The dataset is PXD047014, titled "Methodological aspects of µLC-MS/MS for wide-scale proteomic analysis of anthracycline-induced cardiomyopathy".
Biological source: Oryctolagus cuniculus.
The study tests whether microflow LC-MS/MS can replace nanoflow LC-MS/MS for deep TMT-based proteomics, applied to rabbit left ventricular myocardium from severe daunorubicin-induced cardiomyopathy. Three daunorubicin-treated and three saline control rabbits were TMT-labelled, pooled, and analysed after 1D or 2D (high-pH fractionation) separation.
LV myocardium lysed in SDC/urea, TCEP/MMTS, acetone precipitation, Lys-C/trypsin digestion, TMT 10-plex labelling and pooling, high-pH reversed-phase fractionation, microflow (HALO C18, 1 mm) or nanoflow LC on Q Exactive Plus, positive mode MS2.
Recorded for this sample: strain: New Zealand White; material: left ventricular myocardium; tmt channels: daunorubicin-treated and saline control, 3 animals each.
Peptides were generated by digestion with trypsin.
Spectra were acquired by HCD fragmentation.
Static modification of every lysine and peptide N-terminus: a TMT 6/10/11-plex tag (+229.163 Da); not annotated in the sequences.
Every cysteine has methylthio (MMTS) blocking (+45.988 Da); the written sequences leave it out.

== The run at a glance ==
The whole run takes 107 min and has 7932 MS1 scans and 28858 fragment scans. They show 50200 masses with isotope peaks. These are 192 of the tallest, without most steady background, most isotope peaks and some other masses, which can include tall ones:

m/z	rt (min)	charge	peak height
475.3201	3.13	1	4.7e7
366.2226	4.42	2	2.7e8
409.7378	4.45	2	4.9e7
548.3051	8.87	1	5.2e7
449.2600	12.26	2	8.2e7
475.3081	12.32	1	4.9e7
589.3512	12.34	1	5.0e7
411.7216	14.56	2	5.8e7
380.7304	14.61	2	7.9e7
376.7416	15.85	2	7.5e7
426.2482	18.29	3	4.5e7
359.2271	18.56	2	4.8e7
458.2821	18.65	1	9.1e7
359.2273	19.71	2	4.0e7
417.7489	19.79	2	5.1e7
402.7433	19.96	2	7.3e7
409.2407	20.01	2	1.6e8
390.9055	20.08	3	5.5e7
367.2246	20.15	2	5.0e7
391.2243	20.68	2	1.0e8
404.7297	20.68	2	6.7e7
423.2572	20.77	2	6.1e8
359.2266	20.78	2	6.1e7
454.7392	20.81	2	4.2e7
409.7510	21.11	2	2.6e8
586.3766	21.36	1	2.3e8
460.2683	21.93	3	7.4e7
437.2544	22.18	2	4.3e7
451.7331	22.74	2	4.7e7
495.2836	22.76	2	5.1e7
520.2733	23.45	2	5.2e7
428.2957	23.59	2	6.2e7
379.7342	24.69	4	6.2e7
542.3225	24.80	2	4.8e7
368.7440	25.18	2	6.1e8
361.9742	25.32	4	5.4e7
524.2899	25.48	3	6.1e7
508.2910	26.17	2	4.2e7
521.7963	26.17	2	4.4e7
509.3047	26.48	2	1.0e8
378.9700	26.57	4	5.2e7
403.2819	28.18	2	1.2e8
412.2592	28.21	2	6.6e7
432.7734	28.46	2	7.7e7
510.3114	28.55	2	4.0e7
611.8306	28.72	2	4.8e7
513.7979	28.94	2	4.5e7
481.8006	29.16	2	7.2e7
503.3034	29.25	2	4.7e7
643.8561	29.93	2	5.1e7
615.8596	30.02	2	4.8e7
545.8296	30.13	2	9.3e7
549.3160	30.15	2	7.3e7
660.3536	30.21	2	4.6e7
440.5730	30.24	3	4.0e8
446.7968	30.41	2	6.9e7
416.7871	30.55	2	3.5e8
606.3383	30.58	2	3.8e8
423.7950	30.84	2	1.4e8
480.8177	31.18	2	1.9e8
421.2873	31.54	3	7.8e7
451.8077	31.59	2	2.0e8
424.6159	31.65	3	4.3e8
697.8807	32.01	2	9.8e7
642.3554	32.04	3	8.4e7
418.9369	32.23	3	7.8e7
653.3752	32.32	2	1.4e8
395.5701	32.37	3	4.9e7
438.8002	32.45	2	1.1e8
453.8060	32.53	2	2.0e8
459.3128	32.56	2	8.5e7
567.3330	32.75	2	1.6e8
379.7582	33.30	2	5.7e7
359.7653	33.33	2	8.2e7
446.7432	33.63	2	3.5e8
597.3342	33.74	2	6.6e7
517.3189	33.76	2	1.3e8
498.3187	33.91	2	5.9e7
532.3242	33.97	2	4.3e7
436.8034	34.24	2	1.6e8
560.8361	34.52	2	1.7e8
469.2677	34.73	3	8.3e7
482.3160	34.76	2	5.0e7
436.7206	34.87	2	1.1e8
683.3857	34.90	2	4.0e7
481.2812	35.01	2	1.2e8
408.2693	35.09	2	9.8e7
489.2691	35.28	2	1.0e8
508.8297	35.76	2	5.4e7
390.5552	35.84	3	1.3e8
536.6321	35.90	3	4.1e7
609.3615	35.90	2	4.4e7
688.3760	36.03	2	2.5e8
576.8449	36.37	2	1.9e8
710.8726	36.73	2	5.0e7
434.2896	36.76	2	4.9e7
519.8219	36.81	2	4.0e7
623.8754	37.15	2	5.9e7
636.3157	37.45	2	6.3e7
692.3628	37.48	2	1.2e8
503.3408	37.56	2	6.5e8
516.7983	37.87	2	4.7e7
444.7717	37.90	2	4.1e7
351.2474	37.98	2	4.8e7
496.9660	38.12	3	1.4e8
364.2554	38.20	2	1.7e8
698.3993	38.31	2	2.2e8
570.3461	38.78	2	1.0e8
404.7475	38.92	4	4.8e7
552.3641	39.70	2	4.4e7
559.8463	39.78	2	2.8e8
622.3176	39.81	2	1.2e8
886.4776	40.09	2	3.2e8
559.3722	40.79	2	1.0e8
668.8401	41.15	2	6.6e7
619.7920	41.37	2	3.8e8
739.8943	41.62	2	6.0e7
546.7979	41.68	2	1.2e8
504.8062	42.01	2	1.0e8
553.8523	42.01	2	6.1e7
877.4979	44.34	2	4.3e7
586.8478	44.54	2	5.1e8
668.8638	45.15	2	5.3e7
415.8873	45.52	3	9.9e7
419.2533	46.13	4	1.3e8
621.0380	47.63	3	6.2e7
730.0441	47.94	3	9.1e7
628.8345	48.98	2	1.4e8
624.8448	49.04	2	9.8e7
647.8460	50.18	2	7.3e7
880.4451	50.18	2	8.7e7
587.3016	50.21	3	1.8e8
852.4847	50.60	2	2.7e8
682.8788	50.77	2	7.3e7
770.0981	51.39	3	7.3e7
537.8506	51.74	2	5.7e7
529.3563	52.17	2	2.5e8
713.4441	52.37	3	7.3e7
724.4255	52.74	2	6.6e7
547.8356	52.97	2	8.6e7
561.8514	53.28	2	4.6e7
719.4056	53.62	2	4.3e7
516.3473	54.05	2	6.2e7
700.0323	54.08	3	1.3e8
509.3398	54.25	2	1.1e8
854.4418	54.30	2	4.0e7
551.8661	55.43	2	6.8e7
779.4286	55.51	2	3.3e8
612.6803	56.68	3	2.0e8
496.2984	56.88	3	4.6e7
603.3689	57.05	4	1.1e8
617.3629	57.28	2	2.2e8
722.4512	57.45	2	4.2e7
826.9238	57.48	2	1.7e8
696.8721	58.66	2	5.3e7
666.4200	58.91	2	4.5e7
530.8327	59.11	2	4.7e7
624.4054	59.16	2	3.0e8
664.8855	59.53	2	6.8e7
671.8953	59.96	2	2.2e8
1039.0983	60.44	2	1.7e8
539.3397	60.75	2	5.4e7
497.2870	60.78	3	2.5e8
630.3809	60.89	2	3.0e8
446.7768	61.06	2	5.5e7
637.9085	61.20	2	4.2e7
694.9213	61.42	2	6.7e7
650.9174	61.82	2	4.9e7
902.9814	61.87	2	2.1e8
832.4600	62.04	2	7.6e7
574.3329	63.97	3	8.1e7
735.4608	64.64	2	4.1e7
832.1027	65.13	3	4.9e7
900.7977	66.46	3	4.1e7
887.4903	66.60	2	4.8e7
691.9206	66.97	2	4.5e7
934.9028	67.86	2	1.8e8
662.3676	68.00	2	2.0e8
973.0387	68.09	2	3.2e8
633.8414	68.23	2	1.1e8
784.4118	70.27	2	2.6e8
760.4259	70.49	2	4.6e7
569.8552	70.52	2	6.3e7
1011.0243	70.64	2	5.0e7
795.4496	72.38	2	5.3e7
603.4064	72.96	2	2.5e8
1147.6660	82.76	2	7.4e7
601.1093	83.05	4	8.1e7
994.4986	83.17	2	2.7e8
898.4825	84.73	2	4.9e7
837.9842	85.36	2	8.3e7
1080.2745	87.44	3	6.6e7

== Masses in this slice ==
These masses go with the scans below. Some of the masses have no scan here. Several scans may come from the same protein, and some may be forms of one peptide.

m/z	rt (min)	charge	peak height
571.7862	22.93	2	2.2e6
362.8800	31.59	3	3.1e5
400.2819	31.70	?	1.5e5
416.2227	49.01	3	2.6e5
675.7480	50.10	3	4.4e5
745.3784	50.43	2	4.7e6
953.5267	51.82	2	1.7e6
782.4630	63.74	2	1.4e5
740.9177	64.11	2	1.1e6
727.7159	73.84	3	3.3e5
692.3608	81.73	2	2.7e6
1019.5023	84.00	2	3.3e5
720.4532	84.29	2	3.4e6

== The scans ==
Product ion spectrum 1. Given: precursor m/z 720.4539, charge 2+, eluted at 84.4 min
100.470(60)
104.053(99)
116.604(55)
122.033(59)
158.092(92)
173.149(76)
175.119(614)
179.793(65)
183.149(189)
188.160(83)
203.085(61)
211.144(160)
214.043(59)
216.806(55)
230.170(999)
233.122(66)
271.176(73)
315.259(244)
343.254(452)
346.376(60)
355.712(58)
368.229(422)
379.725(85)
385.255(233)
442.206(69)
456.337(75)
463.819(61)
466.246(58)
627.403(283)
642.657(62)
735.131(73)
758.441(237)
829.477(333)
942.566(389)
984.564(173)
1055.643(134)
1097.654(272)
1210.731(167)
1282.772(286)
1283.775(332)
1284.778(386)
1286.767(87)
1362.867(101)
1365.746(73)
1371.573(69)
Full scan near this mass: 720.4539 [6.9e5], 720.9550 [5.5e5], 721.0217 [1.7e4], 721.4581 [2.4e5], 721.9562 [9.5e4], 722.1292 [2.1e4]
Matched peaks:
175.119	y1 +R
385.255	y3 +PI
984.564	y9
1097.654	y10 +I
343.254	b1 +L
456.337	b2 +I
627.403	b4 +GN
758.441	b5 +M
829.477	b6 +A
942.566	b7 +L
1055.643	b8 +L
158.092	y1-NH3
271.176	y2-NH3
368.229	y3-NH3
315.259	a1
183.149	internal-LP-CO
203.085	internal-MA
211.144	internal-LP
104.053	imm M
230.170	whole tag
Proposed peptide: LIGNMALLPIR
Confidence: near certain, 99%
Protein: Actin-related protein 2/3 complex subunit 3 (ARPC3, G1T277)

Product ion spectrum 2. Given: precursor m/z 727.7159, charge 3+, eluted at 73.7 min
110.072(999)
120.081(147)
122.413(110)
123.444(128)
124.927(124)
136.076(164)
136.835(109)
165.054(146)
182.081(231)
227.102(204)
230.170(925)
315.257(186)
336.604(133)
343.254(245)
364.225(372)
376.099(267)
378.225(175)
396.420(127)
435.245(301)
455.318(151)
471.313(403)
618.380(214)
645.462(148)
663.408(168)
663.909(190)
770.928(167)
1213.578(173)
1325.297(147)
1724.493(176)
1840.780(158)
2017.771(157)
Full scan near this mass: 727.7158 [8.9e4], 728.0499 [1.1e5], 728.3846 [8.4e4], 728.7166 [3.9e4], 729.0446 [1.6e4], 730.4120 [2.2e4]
Matched peaks:
182.081	y1 +Y
1213.578	y8
343.254	b1 +L
471.313	b2 +Q
618.380	b3 +F
378.225	b4(2+) +H
435.245	b5(2+) +N
663.408	b7(2+) +VK
315.257	a1
227.102	internal-PE
376.099	internal-PEC
455.318	internal-KP
110.072	imm H
120.081	imm F
136.076	imm Y
230.170	whole tag
663.909	b7(2+) M+1
Proposed peptide: LQFHNVKPECLDAY
Confidence: near certain, 98%
Protein: Nipsnap homolog 2 (NIPSNAP2, G1SG31)

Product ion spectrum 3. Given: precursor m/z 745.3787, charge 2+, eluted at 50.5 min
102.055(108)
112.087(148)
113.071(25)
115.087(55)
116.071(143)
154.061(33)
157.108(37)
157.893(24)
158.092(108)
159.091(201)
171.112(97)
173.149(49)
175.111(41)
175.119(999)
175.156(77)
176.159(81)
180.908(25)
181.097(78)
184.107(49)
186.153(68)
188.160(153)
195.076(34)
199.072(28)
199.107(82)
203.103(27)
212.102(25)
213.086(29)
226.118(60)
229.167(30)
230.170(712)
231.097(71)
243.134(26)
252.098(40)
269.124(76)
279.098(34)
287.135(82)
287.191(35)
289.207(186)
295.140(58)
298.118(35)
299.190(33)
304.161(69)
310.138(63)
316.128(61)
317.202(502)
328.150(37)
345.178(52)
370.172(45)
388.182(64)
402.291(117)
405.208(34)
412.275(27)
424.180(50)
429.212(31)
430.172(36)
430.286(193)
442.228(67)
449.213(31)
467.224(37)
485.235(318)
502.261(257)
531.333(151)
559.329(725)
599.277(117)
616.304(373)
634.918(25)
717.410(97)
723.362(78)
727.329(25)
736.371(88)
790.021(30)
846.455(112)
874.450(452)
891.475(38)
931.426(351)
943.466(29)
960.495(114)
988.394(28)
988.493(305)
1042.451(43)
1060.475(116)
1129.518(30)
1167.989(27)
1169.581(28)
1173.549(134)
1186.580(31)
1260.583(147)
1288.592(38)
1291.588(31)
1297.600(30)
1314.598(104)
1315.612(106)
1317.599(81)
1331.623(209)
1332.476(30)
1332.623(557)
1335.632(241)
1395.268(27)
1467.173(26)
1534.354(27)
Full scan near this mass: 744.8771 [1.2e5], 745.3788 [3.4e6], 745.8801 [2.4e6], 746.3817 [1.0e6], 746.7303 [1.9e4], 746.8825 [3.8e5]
Matched peaks:
175.119	y1 +R
304.161	y2 +E
405.208	y3 +T
502.261	y4 +P
616.304	y5 +N
931.426	y7 +WE
1060.475	y8 +E
1173.549	y9 +L
317.202	b1 +S
430.286	b2 +L
559.329	b3 +E
874.450	b5 +WE
988.493	b6 +N
157.108	y1-H2O
158.092	y1-NH3
287.135	y2-NH3
388.182	y3-NH3
485.235	y4-NH3
599.277	y5-NH3
1042.451	y8-H2O
412.275	b2-H2O
289.207	a1
402.291	a2
531.333	a3
846.455	a5
960.495	a6
736.371	parent-H2O(2+)
171.112	internal-PT-CO
181.097	internal-PT-H2O
184.107	internal-NP-CO
199.107	internal-PT
203.103	internal-TE-CO
212.102	internal-NP
213.086	internal-TE-H2O
231.097	internal-TE
243.134	internal-LE
298.118	internal-EW-H2O
310.138	internal-PTE-H2O
316.128	internal-EW
328.150	internal-PTE
429.212	internal-LEW
430.172	internal-WEN
102.055	imm E
112.087	imm R-NH3
159.091	imm W
230.170	whole tag
Proposed peptide: SLEWENPTER
Confidence: near certain, 99%
Protein: Glycogen debranching enzyme (AGL, P35574)

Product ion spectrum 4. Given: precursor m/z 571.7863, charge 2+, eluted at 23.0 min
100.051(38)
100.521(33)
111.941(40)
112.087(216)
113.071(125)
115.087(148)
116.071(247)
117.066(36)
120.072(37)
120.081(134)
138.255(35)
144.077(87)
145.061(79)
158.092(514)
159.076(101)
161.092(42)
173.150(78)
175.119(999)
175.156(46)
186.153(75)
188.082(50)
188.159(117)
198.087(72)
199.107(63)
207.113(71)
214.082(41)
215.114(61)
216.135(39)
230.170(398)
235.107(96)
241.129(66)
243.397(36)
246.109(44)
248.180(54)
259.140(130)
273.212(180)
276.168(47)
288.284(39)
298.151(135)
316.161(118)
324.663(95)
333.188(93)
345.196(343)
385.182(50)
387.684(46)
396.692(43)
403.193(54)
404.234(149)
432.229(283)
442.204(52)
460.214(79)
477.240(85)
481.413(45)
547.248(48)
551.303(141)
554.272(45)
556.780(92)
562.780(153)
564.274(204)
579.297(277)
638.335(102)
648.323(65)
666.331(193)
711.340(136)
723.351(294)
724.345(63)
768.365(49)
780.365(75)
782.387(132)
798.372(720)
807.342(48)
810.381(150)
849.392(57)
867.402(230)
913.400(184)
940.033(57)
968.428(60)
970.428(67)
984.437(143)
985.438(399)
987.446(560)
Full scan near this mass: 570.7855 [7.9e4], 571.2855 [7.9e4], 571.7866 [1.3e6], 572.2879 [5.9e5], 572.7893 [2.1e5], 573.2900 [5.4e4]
Matched peaks:
175.119	y1 +R
276.168	y2 +T
333.188	y3 +G
477.240	y5 +GS
564.274	y6 +S
711.340	y7 +F
798.372	y8 +S
345.196	b1 +D
432.229	b2 +S
579.297	b3 +F
666.331	b4 +S
723.351	b5 +G
810.381	b6 +S
867.402	b7 +G
158.092	y1-NH3
259.140	y2-NH3
316.161	y3-NH3
403.193	y4-NH3
460.214	y5-NH3
547.248	y6-NH3
780.365	y8-H2O
648.323	b4-H2O
849.392	b7-H2O
404.234	a2
551.303	a3
638.335	a4
782.387	a6
562.780	parent-H2O(2+)
117.066	internal-SG-CO
145.061	internal-SG
159.076	internal-GT
207.113	internal-SF-CO
235.107	internal-SF
246.109	internal-SGT
112.087	imm R-NH3
120.081	imm F
230.170	whole tag
Proposed peptide: DSFSGSGTR
Confidence: near certain, 99%
Protein: Ig mu chain C region secreted form (P03988)

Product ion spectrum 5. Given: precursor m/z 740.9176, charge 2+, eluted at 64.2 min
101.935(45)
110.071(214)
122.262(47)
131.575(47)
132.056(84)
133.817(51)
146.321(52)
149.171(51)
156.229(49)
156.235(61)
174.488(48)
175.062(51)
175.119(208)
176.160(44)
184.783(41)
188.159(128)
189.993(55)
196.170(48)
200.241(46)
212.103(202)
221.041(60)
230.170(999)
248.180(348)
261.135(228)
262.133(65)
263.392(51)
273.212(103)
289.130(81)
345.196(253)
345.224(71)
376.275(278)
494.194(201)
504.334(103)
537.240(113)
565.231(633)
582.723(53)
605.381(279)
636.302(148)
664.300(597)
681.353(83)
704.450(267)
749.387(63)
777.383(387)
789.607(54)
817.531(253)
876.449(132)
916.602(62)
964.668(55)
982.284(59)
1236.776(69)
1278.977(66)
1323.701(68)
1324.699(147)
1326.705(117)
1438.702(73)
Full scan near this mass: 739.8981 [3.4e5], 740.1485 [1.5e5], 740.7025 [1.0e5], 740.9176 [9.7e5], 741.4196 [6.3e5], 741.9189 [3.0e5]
Matched peaks:
376.275	y1 +K
504.334	y2 +Q
605.381	y3 +T
704.450	y4 +V
817.531	y5 +I
916.602	y6 +V
345.196	b1 +D
494.194	b2 +C
565.231	b3 +A
664.300	b4 +V
777.383	b5 +I
876.449	b6 +V
537.240	a3
636.302	a4
749.387	a5
221.041	internal-CA
230.170	whole tag
Proposed peptide: DCAVIVTQK
Confidence: near certain, 99%
Protein: Proteasome subunit alpha type-6 (PSMA6, A0A5F9DP68)

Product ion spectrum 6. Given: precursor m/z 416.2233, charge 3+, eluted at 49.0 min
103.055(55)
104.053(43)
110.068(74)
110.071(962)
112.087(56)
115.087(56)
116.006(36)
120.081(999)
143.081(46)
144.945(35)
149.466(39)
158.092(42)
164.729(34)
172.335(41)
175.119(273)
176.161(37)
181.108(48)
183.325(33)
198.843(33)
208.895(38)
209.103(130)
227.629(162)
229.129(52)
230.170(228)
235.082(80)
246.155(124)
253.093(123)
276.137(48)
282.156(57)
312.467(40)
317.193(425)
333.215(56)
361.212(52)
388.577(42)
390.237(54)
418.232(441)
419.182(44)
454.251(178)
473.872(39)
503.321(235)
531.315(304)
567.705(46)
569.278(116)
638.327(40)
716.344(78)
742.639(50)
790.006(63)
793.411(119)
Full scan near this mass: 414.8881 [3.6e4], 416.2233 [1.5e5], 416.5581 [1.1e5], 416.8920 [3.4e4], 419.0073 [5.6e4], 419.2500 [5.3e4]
Matched peaks:
175.119	y1 +R
246.155	y2 +A
317.193	y3 +A
454.251	y4 +H
227.629	y4(2+)
569.278	y5 +D
716.344	y6 +F
361.212	b1 +M
418.232	b2 +G
531.315	b3 +L
793.411	b5 +FD
158.092	y1-NH3
229.129	y2-NH3
276.137	y5-H2O(2+)
333.215	a1
390.237	a2
503.321	a3
115.087	internal-AA-CO
143.081	internal-AA
181.108	internal-HA-CO
209.103	internal-HA
253.093	internal-DH
104.053	imm M
110.071	imm H
112.087	imm R-NH3
120.081	imm F
230.170	whole tag
Proposed peptide: MGLFDHAAR
Confidence: near certain, 99%
Protein: Isocitrate dehydrogenase [NAD] subunit, mitochondrial (IDH3A, A0A5F9DEX9)

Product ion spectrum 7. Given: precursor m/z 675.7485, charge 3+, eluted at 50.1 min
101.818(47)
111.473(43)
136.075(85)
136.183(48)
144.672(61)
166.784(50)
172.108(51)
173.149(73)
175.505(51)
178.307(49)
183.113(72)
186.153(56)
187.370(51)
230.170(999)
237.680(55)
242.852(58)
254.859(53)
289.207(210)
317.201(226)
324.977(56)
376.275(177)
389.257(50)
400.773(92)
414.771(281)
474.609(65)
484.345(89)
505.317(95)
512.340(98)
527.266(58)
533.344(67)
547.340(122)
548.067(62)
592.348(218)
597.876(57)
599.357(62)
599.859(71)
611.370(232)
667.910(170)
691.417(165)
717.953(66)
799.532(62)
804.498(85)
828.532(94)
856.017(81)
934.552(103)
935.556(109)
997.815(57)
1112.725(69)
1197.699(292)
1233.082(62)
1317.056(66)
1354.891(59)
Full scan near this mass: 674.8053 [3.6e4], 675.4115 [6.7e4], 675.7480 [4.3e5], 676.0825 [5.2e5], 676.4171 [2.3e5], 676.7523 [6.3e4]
Matched peaks:
376.275	y1 +K
505.317	y2 +E
592.348	y3 +S
691.417	y4 +V
804.498	y5 +I
1197.699	y9
599.357	y9(2+)
317.201	b1 +S
828.532	b4 +PGK
414.771	b4(2+)
547.340	b7(2+) +PPA
611.370	b8(2+) +Q
667.910	b9(2+) +I
289.207	a1
512.340	internal-PGK
230.170	whole tag
599.859	y9(2+) M+1
Proposed peptide: SPGKPPAQIVSEK
Confidence: near certain, 99%
Protein: Glutamyl-tRNA(Gln) amidotransferase subunit B, mitochondrial (GATB, A0A5F9D2J1)

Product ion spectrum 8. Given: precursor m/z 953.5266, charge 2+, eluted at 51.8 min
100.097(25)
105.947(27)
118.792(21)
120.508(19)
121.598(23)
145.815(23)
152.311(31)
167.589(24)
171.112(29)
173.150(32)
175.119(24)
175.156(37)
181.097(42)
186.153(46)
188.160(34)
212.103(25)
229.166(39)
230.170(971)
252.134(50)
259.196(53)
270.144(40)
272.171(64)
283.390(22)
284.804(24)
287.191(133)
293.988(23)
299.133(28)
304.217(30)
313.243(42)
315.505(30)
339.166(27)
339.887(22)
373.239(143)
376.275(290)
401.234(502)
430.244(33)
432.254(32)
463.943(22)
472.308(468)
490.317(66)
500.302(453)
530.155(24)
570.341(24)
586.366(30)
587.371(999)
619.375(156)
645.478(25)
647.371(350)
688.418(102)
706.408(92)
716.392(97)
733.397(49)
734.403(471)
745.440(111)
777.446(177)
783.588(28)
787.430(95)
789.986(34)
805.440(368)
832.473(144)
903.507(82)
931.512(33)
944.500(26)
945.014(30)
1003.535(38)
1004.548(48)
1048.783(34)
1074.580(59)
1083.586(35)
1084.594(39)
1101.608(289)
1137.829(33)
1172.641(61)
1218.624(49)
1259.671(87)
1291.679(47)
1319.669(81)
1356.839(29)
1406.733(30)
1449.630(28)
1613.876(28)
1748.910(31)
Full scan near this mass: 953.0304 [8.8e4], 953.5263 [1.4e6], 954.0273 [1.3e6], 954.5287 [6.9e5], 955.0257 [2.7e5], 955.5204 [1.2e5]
Matched peaks:
376.275	y1 +K
490.317	y2 +N
587.371	y3 +P
688.418	y4 +T
745.440	y5 +G
832.473	y6 +S
903.507	y7 +A
1004.548	y8 +T
1101.608	y9 +P
1172.641	y10 +A
1259.671	y11 +S
1406.733	y12 +F
287.191	b1 +G
401.234	b2 +N
500.302	b3 +V
647.371	b4 +F
734.403	b5 +S
805.440	b6 +A
1003.535	b8 +PT
1074.580	b9 +A
1218.624	b11 +SG
1319.669	b12 +T
570.341	y3-NH3
1083.586	y9-H2O
1084.594	y9-NH3
716.392	b5-H2O
787.430	b6-H2O
259.196	a1
373.239	a2
472.308	a3
619.375	a4
706.408	a5
777.446	a6
1291.679	a12
945.014	parent-NH3(2+)
212.103	internal-PN
252.134	internal-APT-H2O
270.144	internal-APT
230.170	whole tag
Proposed peptide: GNVFSAPTASGTPNK
Confidence: near certain, 99%
Protein: Smooth muscle caldesmon (Q28725)

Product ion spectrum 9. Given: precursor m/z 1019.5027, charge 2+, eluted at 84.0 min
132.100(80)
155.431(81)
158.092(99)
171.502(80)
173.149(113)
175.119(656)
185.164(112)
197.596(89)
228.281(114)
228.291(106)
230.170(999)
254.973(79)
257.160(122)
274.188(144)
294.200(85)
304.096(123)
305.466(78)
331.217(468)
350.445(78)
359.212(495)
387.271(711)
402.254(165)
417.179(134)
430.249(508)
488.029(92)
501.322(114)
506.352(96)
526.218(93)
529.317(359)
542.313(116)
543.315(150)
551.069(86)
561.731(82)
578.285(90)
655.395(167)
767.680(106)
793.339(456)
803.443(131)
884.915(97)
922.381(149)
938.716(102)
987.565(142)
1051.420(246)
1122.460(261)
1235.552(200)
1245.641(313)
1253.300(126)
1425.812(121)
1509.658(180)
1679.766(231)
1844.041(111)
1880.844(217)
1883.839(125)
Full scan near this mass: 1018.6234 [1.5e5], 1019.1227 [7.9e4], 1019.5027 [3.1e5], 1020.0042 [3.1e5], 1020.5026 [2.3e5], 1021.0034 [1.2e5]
Matched peaks:
175.119	y1 +R
274.188	y2 +V
387.271	y3 +L
803.443	y7
987.565	y9 +AL
1245.641	y11 +EE
1509.658	y13 +CD
1679.766	y15 +AV
359.212	b1 +E
430.249	b2 +A
529.317	b3 +V
793.339	b5 +CD
922.381	b6 +E
1051.420	b7 +E
1122.460	b8 +A
1235.552	b9 +L
158.092	y1-NH3
257.160	y2-NH3
331.217	a1
402.254	a2
501.322	a3
304.096	internal-GMD
417.179	internal-LGMD
230.170	whole tag
Proposed peptide: EAVCDEEALLGMDLVR
Confidence: near certain, 99%
Protein: Secernin 3 (SCRN3, G1T1E6)

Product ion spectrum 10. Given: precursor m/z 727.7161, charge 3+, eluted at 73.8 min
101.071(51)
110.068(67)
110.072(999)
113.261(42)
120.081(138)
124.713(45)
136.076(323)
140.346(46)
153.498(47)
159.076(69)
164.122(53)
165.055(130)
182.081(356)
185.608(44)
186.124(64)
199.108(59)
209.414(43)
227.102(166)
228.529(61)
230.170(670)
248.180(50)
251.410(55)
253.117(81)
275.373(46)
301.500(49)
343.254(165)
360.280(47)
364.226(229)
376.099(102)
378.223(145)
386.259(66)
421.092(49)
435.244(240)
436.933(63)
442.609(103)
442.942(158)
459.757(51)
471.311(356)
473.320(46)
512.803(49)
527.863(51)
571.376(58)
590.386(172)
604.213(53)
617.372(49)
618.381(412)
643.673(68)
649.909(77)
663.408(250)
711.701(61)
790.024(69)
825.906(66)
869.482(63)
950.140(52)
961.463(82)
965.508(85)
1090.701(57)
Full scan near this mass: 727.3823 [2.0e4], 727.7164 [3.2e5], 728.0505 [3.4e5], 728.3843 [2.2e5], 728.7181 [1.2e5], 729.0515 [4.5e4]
The same precursor as scan 2 and at about the same time. Shared peaks include that scan's b1, b2, b3, b4(2+), b5(2+), b7(2+) and y1.
Matched peaks:
182.081	y1 +Y
253.117	y2 +A
343.254	b1 +L
471.311	b2 +Q
618.381	b3 +F
378.223	b4(2+) +H
869.482	b5 +N
435.244	b5(2+)
663.408	b7(2+) +VK
590.386	a3
199.108	internal-PE-CO
227.102	internal-PE
376.099	internal-PEC
571.376	internal-NVK
604.213	internal-PECLD
101.071	imm Q
110.072	imm H
120.081	imm F
136.076	imm Y
230.170	whole tag
Proposed peptide: LQFHNVKPECLDAY
Confidence: near certain, 98%
Protein: Nipsnap homolog 2 (NIPSNAP2, G1SG31)

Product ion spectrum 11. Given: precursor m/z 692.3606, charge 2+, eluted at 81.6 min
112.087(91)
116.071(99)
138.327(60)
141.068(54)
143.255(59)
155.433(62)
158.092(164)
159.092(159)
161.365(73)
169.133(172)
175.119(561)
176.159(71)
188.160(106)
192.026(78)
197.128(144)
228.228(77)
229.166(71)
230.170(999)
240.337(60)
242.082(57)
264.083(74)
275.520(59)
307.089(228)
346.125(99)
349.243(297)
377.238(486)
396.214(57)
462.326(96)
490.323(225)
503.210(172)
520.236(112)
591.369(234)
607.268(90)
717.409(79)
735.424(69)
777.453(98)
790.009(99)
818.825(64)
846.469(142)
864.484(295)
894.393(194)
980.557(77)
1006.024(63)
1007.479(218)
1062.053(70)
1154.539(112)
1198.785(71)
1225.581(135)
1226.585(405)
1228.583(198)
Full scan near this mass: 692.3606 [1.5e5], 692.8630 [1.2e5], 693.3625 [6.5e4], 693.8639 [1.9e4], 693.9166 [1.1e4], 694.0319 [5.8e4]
Matched peaks:
175.119	y1 +R
520.236	y4 +PVC
607.268	y5 +S
894.393	y7 +TW
1007.479	y8 +I
377.238	b1 +F
490.323	b2 +I
591.369	b3 +T
777.453	b4 +W
864.484	b5 +S
158.092	y1-NH3
307.089	y2-NH3
503.210	y4-NH3
846.469	b5-H2O
349.243	a1
462.326	a2
169.133	internal-PV-CO
197.128	internal-PV
346.125	internal-PVC
112.087	imm R-NH3
159.092	imm W
230.170	whole tag
Proposed peptide: FITWSPVCR
Confidence: near certain, 99%
Protein: Glutathione peroxidase (GPX1, G1SPZ7)

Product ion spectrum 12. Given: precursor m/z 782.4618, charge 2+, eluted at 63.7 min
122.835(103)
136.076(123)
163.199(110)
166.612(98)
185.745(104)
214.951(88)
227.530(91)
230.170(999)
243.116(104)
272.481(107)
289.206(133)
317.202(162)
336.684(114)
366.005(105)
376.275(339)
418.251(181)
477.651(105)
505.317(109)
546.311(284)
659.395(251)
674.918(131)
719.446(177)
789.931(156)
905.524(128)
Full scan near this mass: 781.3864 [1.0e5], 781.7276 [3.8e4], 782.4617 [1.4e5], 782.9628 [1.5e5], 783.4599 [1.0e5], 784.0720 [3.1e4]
Matched peaks:
376.275	y1 +K
505.317	y2 +E
719.446	y4 +TI
905.524	y5 +W
317.202	b1 +S
418.251	b2 +T
546.311	b3 +Q
659.395	b4 +I
289.206	a1
230.170	whole tag
Proposed peptide: STQIWTIEK
Confidence: very likely, 95%
Protein: Kinesin family member 13A (KIF13A, A0A5F9CHY9)

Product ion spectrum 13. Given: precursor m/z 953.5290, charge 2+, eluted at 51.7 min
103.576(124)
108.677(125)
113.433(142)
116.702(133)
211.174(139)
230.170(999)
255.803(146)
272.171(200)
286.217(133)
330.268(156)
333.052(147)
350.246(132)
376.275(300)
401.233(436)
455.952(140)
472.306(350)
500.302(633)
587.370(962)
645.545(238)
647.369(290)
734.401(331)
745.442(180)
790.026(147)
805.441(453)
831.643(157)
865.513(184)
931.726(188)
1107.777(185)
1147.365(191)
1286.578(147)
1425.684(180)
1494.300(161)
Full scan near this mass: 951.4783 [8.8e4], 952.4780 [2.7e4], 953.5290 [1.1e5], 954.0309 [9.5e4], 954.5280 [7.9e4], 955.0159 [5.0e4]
Same precursor as scan 8 and at about the same time. Recurring here: scan 8's b2, b3, b4, b5, b6, y1, y3 and y5.
Matched peaks:
376.275	y1 +K
587.370	y3 +PN
745.442	y5 +GT
401.233	b2 +GN
500.302	b3 +V
647.369	b4 +F
734.401	b5 +S
805.441	b6 +A
472.306	a3
230.170	whole tag
Proposed peptide: GNVFSAPTASGTPNK
Confidence: near certain, 99%
Protein: Smooth muscle caldesmon (Q28725)

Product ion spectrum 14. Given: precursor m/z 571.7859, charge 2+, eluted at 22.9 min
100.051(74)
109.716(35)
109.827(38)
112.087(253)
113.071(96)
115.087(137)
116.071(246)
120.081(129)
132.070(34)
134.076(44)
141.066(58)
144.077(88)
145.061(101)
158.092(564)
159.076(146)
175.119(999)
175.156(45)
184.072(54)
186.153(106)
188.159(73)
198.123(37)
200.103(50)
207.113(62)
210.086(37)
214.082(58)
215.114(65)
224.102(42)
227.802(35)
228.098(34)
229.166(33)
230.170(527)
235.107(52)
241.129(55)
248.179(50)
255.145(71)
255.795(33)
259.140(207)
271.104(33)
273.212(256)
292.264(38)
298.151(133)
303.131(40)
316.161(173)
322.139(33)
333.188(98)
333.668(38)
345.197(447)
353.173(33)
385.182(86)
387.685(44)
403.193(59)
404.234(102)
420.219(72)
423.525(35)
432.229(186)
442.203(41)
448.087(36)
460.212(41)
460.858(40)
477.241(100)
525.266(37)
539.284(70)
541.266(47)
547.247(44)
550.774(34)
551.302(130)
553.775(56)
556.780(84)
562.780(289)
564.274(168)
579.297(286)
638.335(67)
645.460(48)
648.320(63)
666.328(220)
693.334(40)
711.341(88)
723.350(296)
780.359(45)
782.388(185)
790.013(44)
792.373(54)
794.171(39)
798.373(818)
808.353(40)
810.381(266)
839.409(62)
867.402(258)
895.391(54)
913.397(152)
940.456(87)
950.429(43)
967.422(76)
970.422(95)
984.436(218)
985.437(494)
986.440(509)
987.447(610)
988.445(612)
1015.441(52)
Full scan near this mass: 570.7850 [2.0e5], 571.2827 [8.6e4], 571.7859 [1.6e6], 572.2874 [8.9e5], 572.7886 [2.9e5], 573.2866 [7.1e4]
Same precursor as scan 4 and at about the same time. Recurring here: scan 4's b6, b7, y1, y3, y5, y6, y7 and y8.
Matched peaks:
175.119	y1 +R
333.188	y3 +GT
420.219	y4 +S
477.241	y5 +G
564.274	y6 +S
711.341	y7 +F
798.373	y8 +S
345.197	b1 +D
432.229	b2 +S
579.297	b3 +F
666.328	b4 +S
723.350	b5 +G
810.381	b6 +S
867.402	b7 +G
158.092	y1-NH3
259.140	y2-NH3
316.161	y3-NH3
403.193	y4-NH3
460.212	y5-NH3
547.247	y6-NH3
693.334	y7-H2O
780.359	y8-H2O
648.320	b4-H2O
792.373	b6-H2O
404.234	a2
551.302	a3
638.335	a4
782.388	a6
839.409	a7
562.780	parent-H2O(2+)
141.066	internal-GT-H2O
145.061	internal-SG
159.076	internal-GT
207.113	internal-SF-CO
235.107	internal-SF
303.131	internal-GSGT
322.139	internal-SFS
112.087	imm R-NH3
120.081	imm F
230.170	whole tag
Proposed peptide: DSFSGSGTR
Confidence: near certain, 99%
Protein: Ig mu chain C region secreted form (P03988)

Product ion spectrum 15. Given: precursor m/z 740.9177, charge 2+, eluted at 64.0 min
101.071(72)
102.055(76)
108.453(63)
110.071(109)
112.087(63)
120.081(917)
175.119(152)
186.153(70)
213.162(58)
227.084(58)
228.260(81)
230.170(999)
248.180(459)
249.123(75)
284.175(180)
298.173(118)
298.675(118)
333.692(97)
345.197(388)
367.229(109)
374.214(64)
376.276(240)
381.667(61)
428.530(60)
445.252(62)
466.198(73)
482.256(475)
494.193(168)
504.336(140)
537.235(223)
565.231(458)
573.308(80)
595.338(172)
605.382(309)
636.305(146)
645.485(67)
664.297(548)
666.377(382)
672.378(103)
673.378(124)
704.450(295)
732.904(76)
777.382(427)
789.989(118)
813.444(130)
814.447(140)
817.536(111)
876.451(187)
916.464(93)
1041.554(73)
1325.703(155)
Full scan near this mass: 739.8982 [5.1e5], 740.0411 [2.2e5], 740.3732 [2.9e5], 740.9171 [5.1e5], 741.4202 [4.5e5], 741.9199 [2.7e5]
The same precursor as scan 5 and at about the same time. Shared peaks include that scan's b4, b5, b6, y1, y2, y3, y4 and y5.
Matched peaks:
376.276	y1 +K
504.336	y2 +Q
605.382	y3 +T
704.450	y4 +V
817.536	y5 +I
345.197	b1 +D
494.193	b2 +C
565.231	b3 +A
664.297	b4 +V
777.382	b5 +I
876.451	b6 +V
466.198	a2
537.235	a3
636.305	a4
101.071	imm Q
230.170	whole tag
Proposed peptide: DCAVIVTQK
Confidence: near certain, 99%
Protein: Proteasome subunit alpha type-6 (PSMA6, A0A5F9DP68)
Probable second peptide in the scan: HDIAFVEFDNEVQAGAAR (3+, m/z 740.04): y1 175.119, y4 374.214, y5 445.252, b2 482.256, y6 573.308, b3 595.338, b4 666.377, y7 672.378, b5 813.444, b7 1041.554

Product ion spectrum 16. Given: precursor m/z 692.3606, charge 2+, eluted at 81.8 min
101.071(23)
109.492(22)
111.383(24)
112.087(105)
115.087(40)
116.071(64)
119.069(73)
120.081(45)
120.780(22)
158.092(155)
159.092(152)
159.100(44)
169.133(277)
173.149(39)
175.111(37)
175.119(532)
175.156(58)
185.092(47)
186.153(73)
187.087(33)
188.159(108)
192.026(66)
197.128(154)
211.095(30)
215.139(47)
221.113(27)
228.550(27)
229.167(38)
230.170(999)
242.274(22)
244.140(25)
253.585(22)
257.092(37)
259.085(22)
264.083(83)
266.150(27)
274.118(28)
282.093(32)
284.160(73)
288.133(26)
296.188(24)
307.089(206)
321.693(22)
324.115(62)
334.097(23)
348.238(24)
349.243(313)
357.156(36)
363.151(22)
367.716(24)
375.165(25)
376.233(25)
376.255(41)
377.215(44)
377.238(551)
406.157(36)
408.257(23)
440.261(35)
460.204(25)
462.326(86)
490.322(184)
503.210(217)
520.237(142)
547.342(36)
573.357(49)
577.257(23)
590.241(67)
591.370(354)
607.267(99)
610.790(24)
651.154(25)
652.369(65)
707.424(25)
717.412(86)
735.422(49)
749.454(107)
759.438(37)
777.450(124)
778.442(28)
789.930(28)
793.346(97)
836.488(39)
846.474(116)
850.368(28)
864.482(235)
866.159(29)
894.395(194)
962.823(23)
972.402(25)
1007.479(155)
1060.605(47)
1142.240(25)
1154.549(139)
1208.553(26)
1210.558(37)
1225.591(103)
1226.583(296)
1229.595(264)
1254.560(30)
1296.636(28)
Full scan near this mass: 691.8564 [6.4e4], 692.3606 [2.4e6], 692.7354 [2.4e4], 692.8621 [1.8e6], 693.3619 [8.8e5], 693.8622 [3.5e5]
The same precursor as scan 11 and at about the same time. Shared peaks include scan 11's b3, b4, b5, y1, y4, y5, y7 and y8.
Matched peaks:
175.119	y1 +R
324.115	y2 +C
520.237	y4 +PV
607.267	y5 +S
793.346	y6 +W
894.395	y7 +T
1007.479	y8 +I
377.238	b1 +F
490.322	b2 +I
591.370	b3 +T
777.450	b4 +W
864.482	b5 +S
1060.605	b7 +PV
158.092	y1-NH3
307.089	y2-NH3
406.157	y3-NH3
503.210	y4-NH3
590.241	y5-NH3
573.357	b3-H2O
759.438	b4-H2O
846.474	b5-H2O
349.243	a1
462.326	a2
749.454	a4
836.488	a5
169.133	internal-PV-CO
185.092	internal-SP
197.128	internal-PV
215.139	internal-IT
266.150	internal-SPV-H2O
274.118	internal-WS
284.160	internal-SPV
288.133	internal-TW
357.156	internal-TWS-H2O
375.165	internal-TWS
112.087	imm R-NH3
120.081	imm F
159.092	imm W
230.170	whole tag
Proposed peptide: FITWSPVCR
Confidence: near certain, 99%
Protein: Glutathione peroxidase (GPX1, G1SPZ7)

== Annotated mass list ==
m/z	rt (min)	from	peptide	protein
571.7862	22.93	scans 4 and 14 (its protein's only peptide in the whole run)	DSFSGSGTR	Ig mu chain C region secreted form (P03988) (rests on one peptide)
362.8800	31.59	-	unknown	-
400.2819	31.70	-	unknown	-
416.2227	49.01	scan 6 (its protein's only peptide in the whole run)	MGLFDHAAR	IDH3A (rests on one peptide)
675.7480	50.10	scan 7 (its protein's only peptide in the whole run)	SPGKPPAQIVSEK	GATB (rests on one peptide)
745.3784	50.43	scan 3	SLEWENPTER	AGL
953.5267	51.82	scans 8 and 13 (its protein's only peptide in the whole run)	GNVFSAPTASGTPNK	Smooth muscle caldesmon (Q28725) (rests on one peptide)
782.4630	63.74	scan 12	STQIWTIEK	KIF13A
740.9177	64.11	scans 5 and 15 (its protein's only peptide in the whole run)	DCAVIVTQK	PSMA6 (rests on one peptide)
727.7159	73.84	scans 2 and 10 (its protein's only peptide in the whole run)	LQFHNVKPECLDAY	NIPSNAP2 (rests on one peptide)
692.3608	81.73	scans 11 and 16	FITWSPVCR	GPX1
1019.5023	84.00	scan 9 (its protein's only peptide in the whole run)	EAVCDEEALLGMDLVR	SCRN3 (rests on one peptide)
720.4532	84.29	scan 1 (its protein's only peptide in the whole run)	LIGNMALLPIR	ARPC3 (rests on one peptide)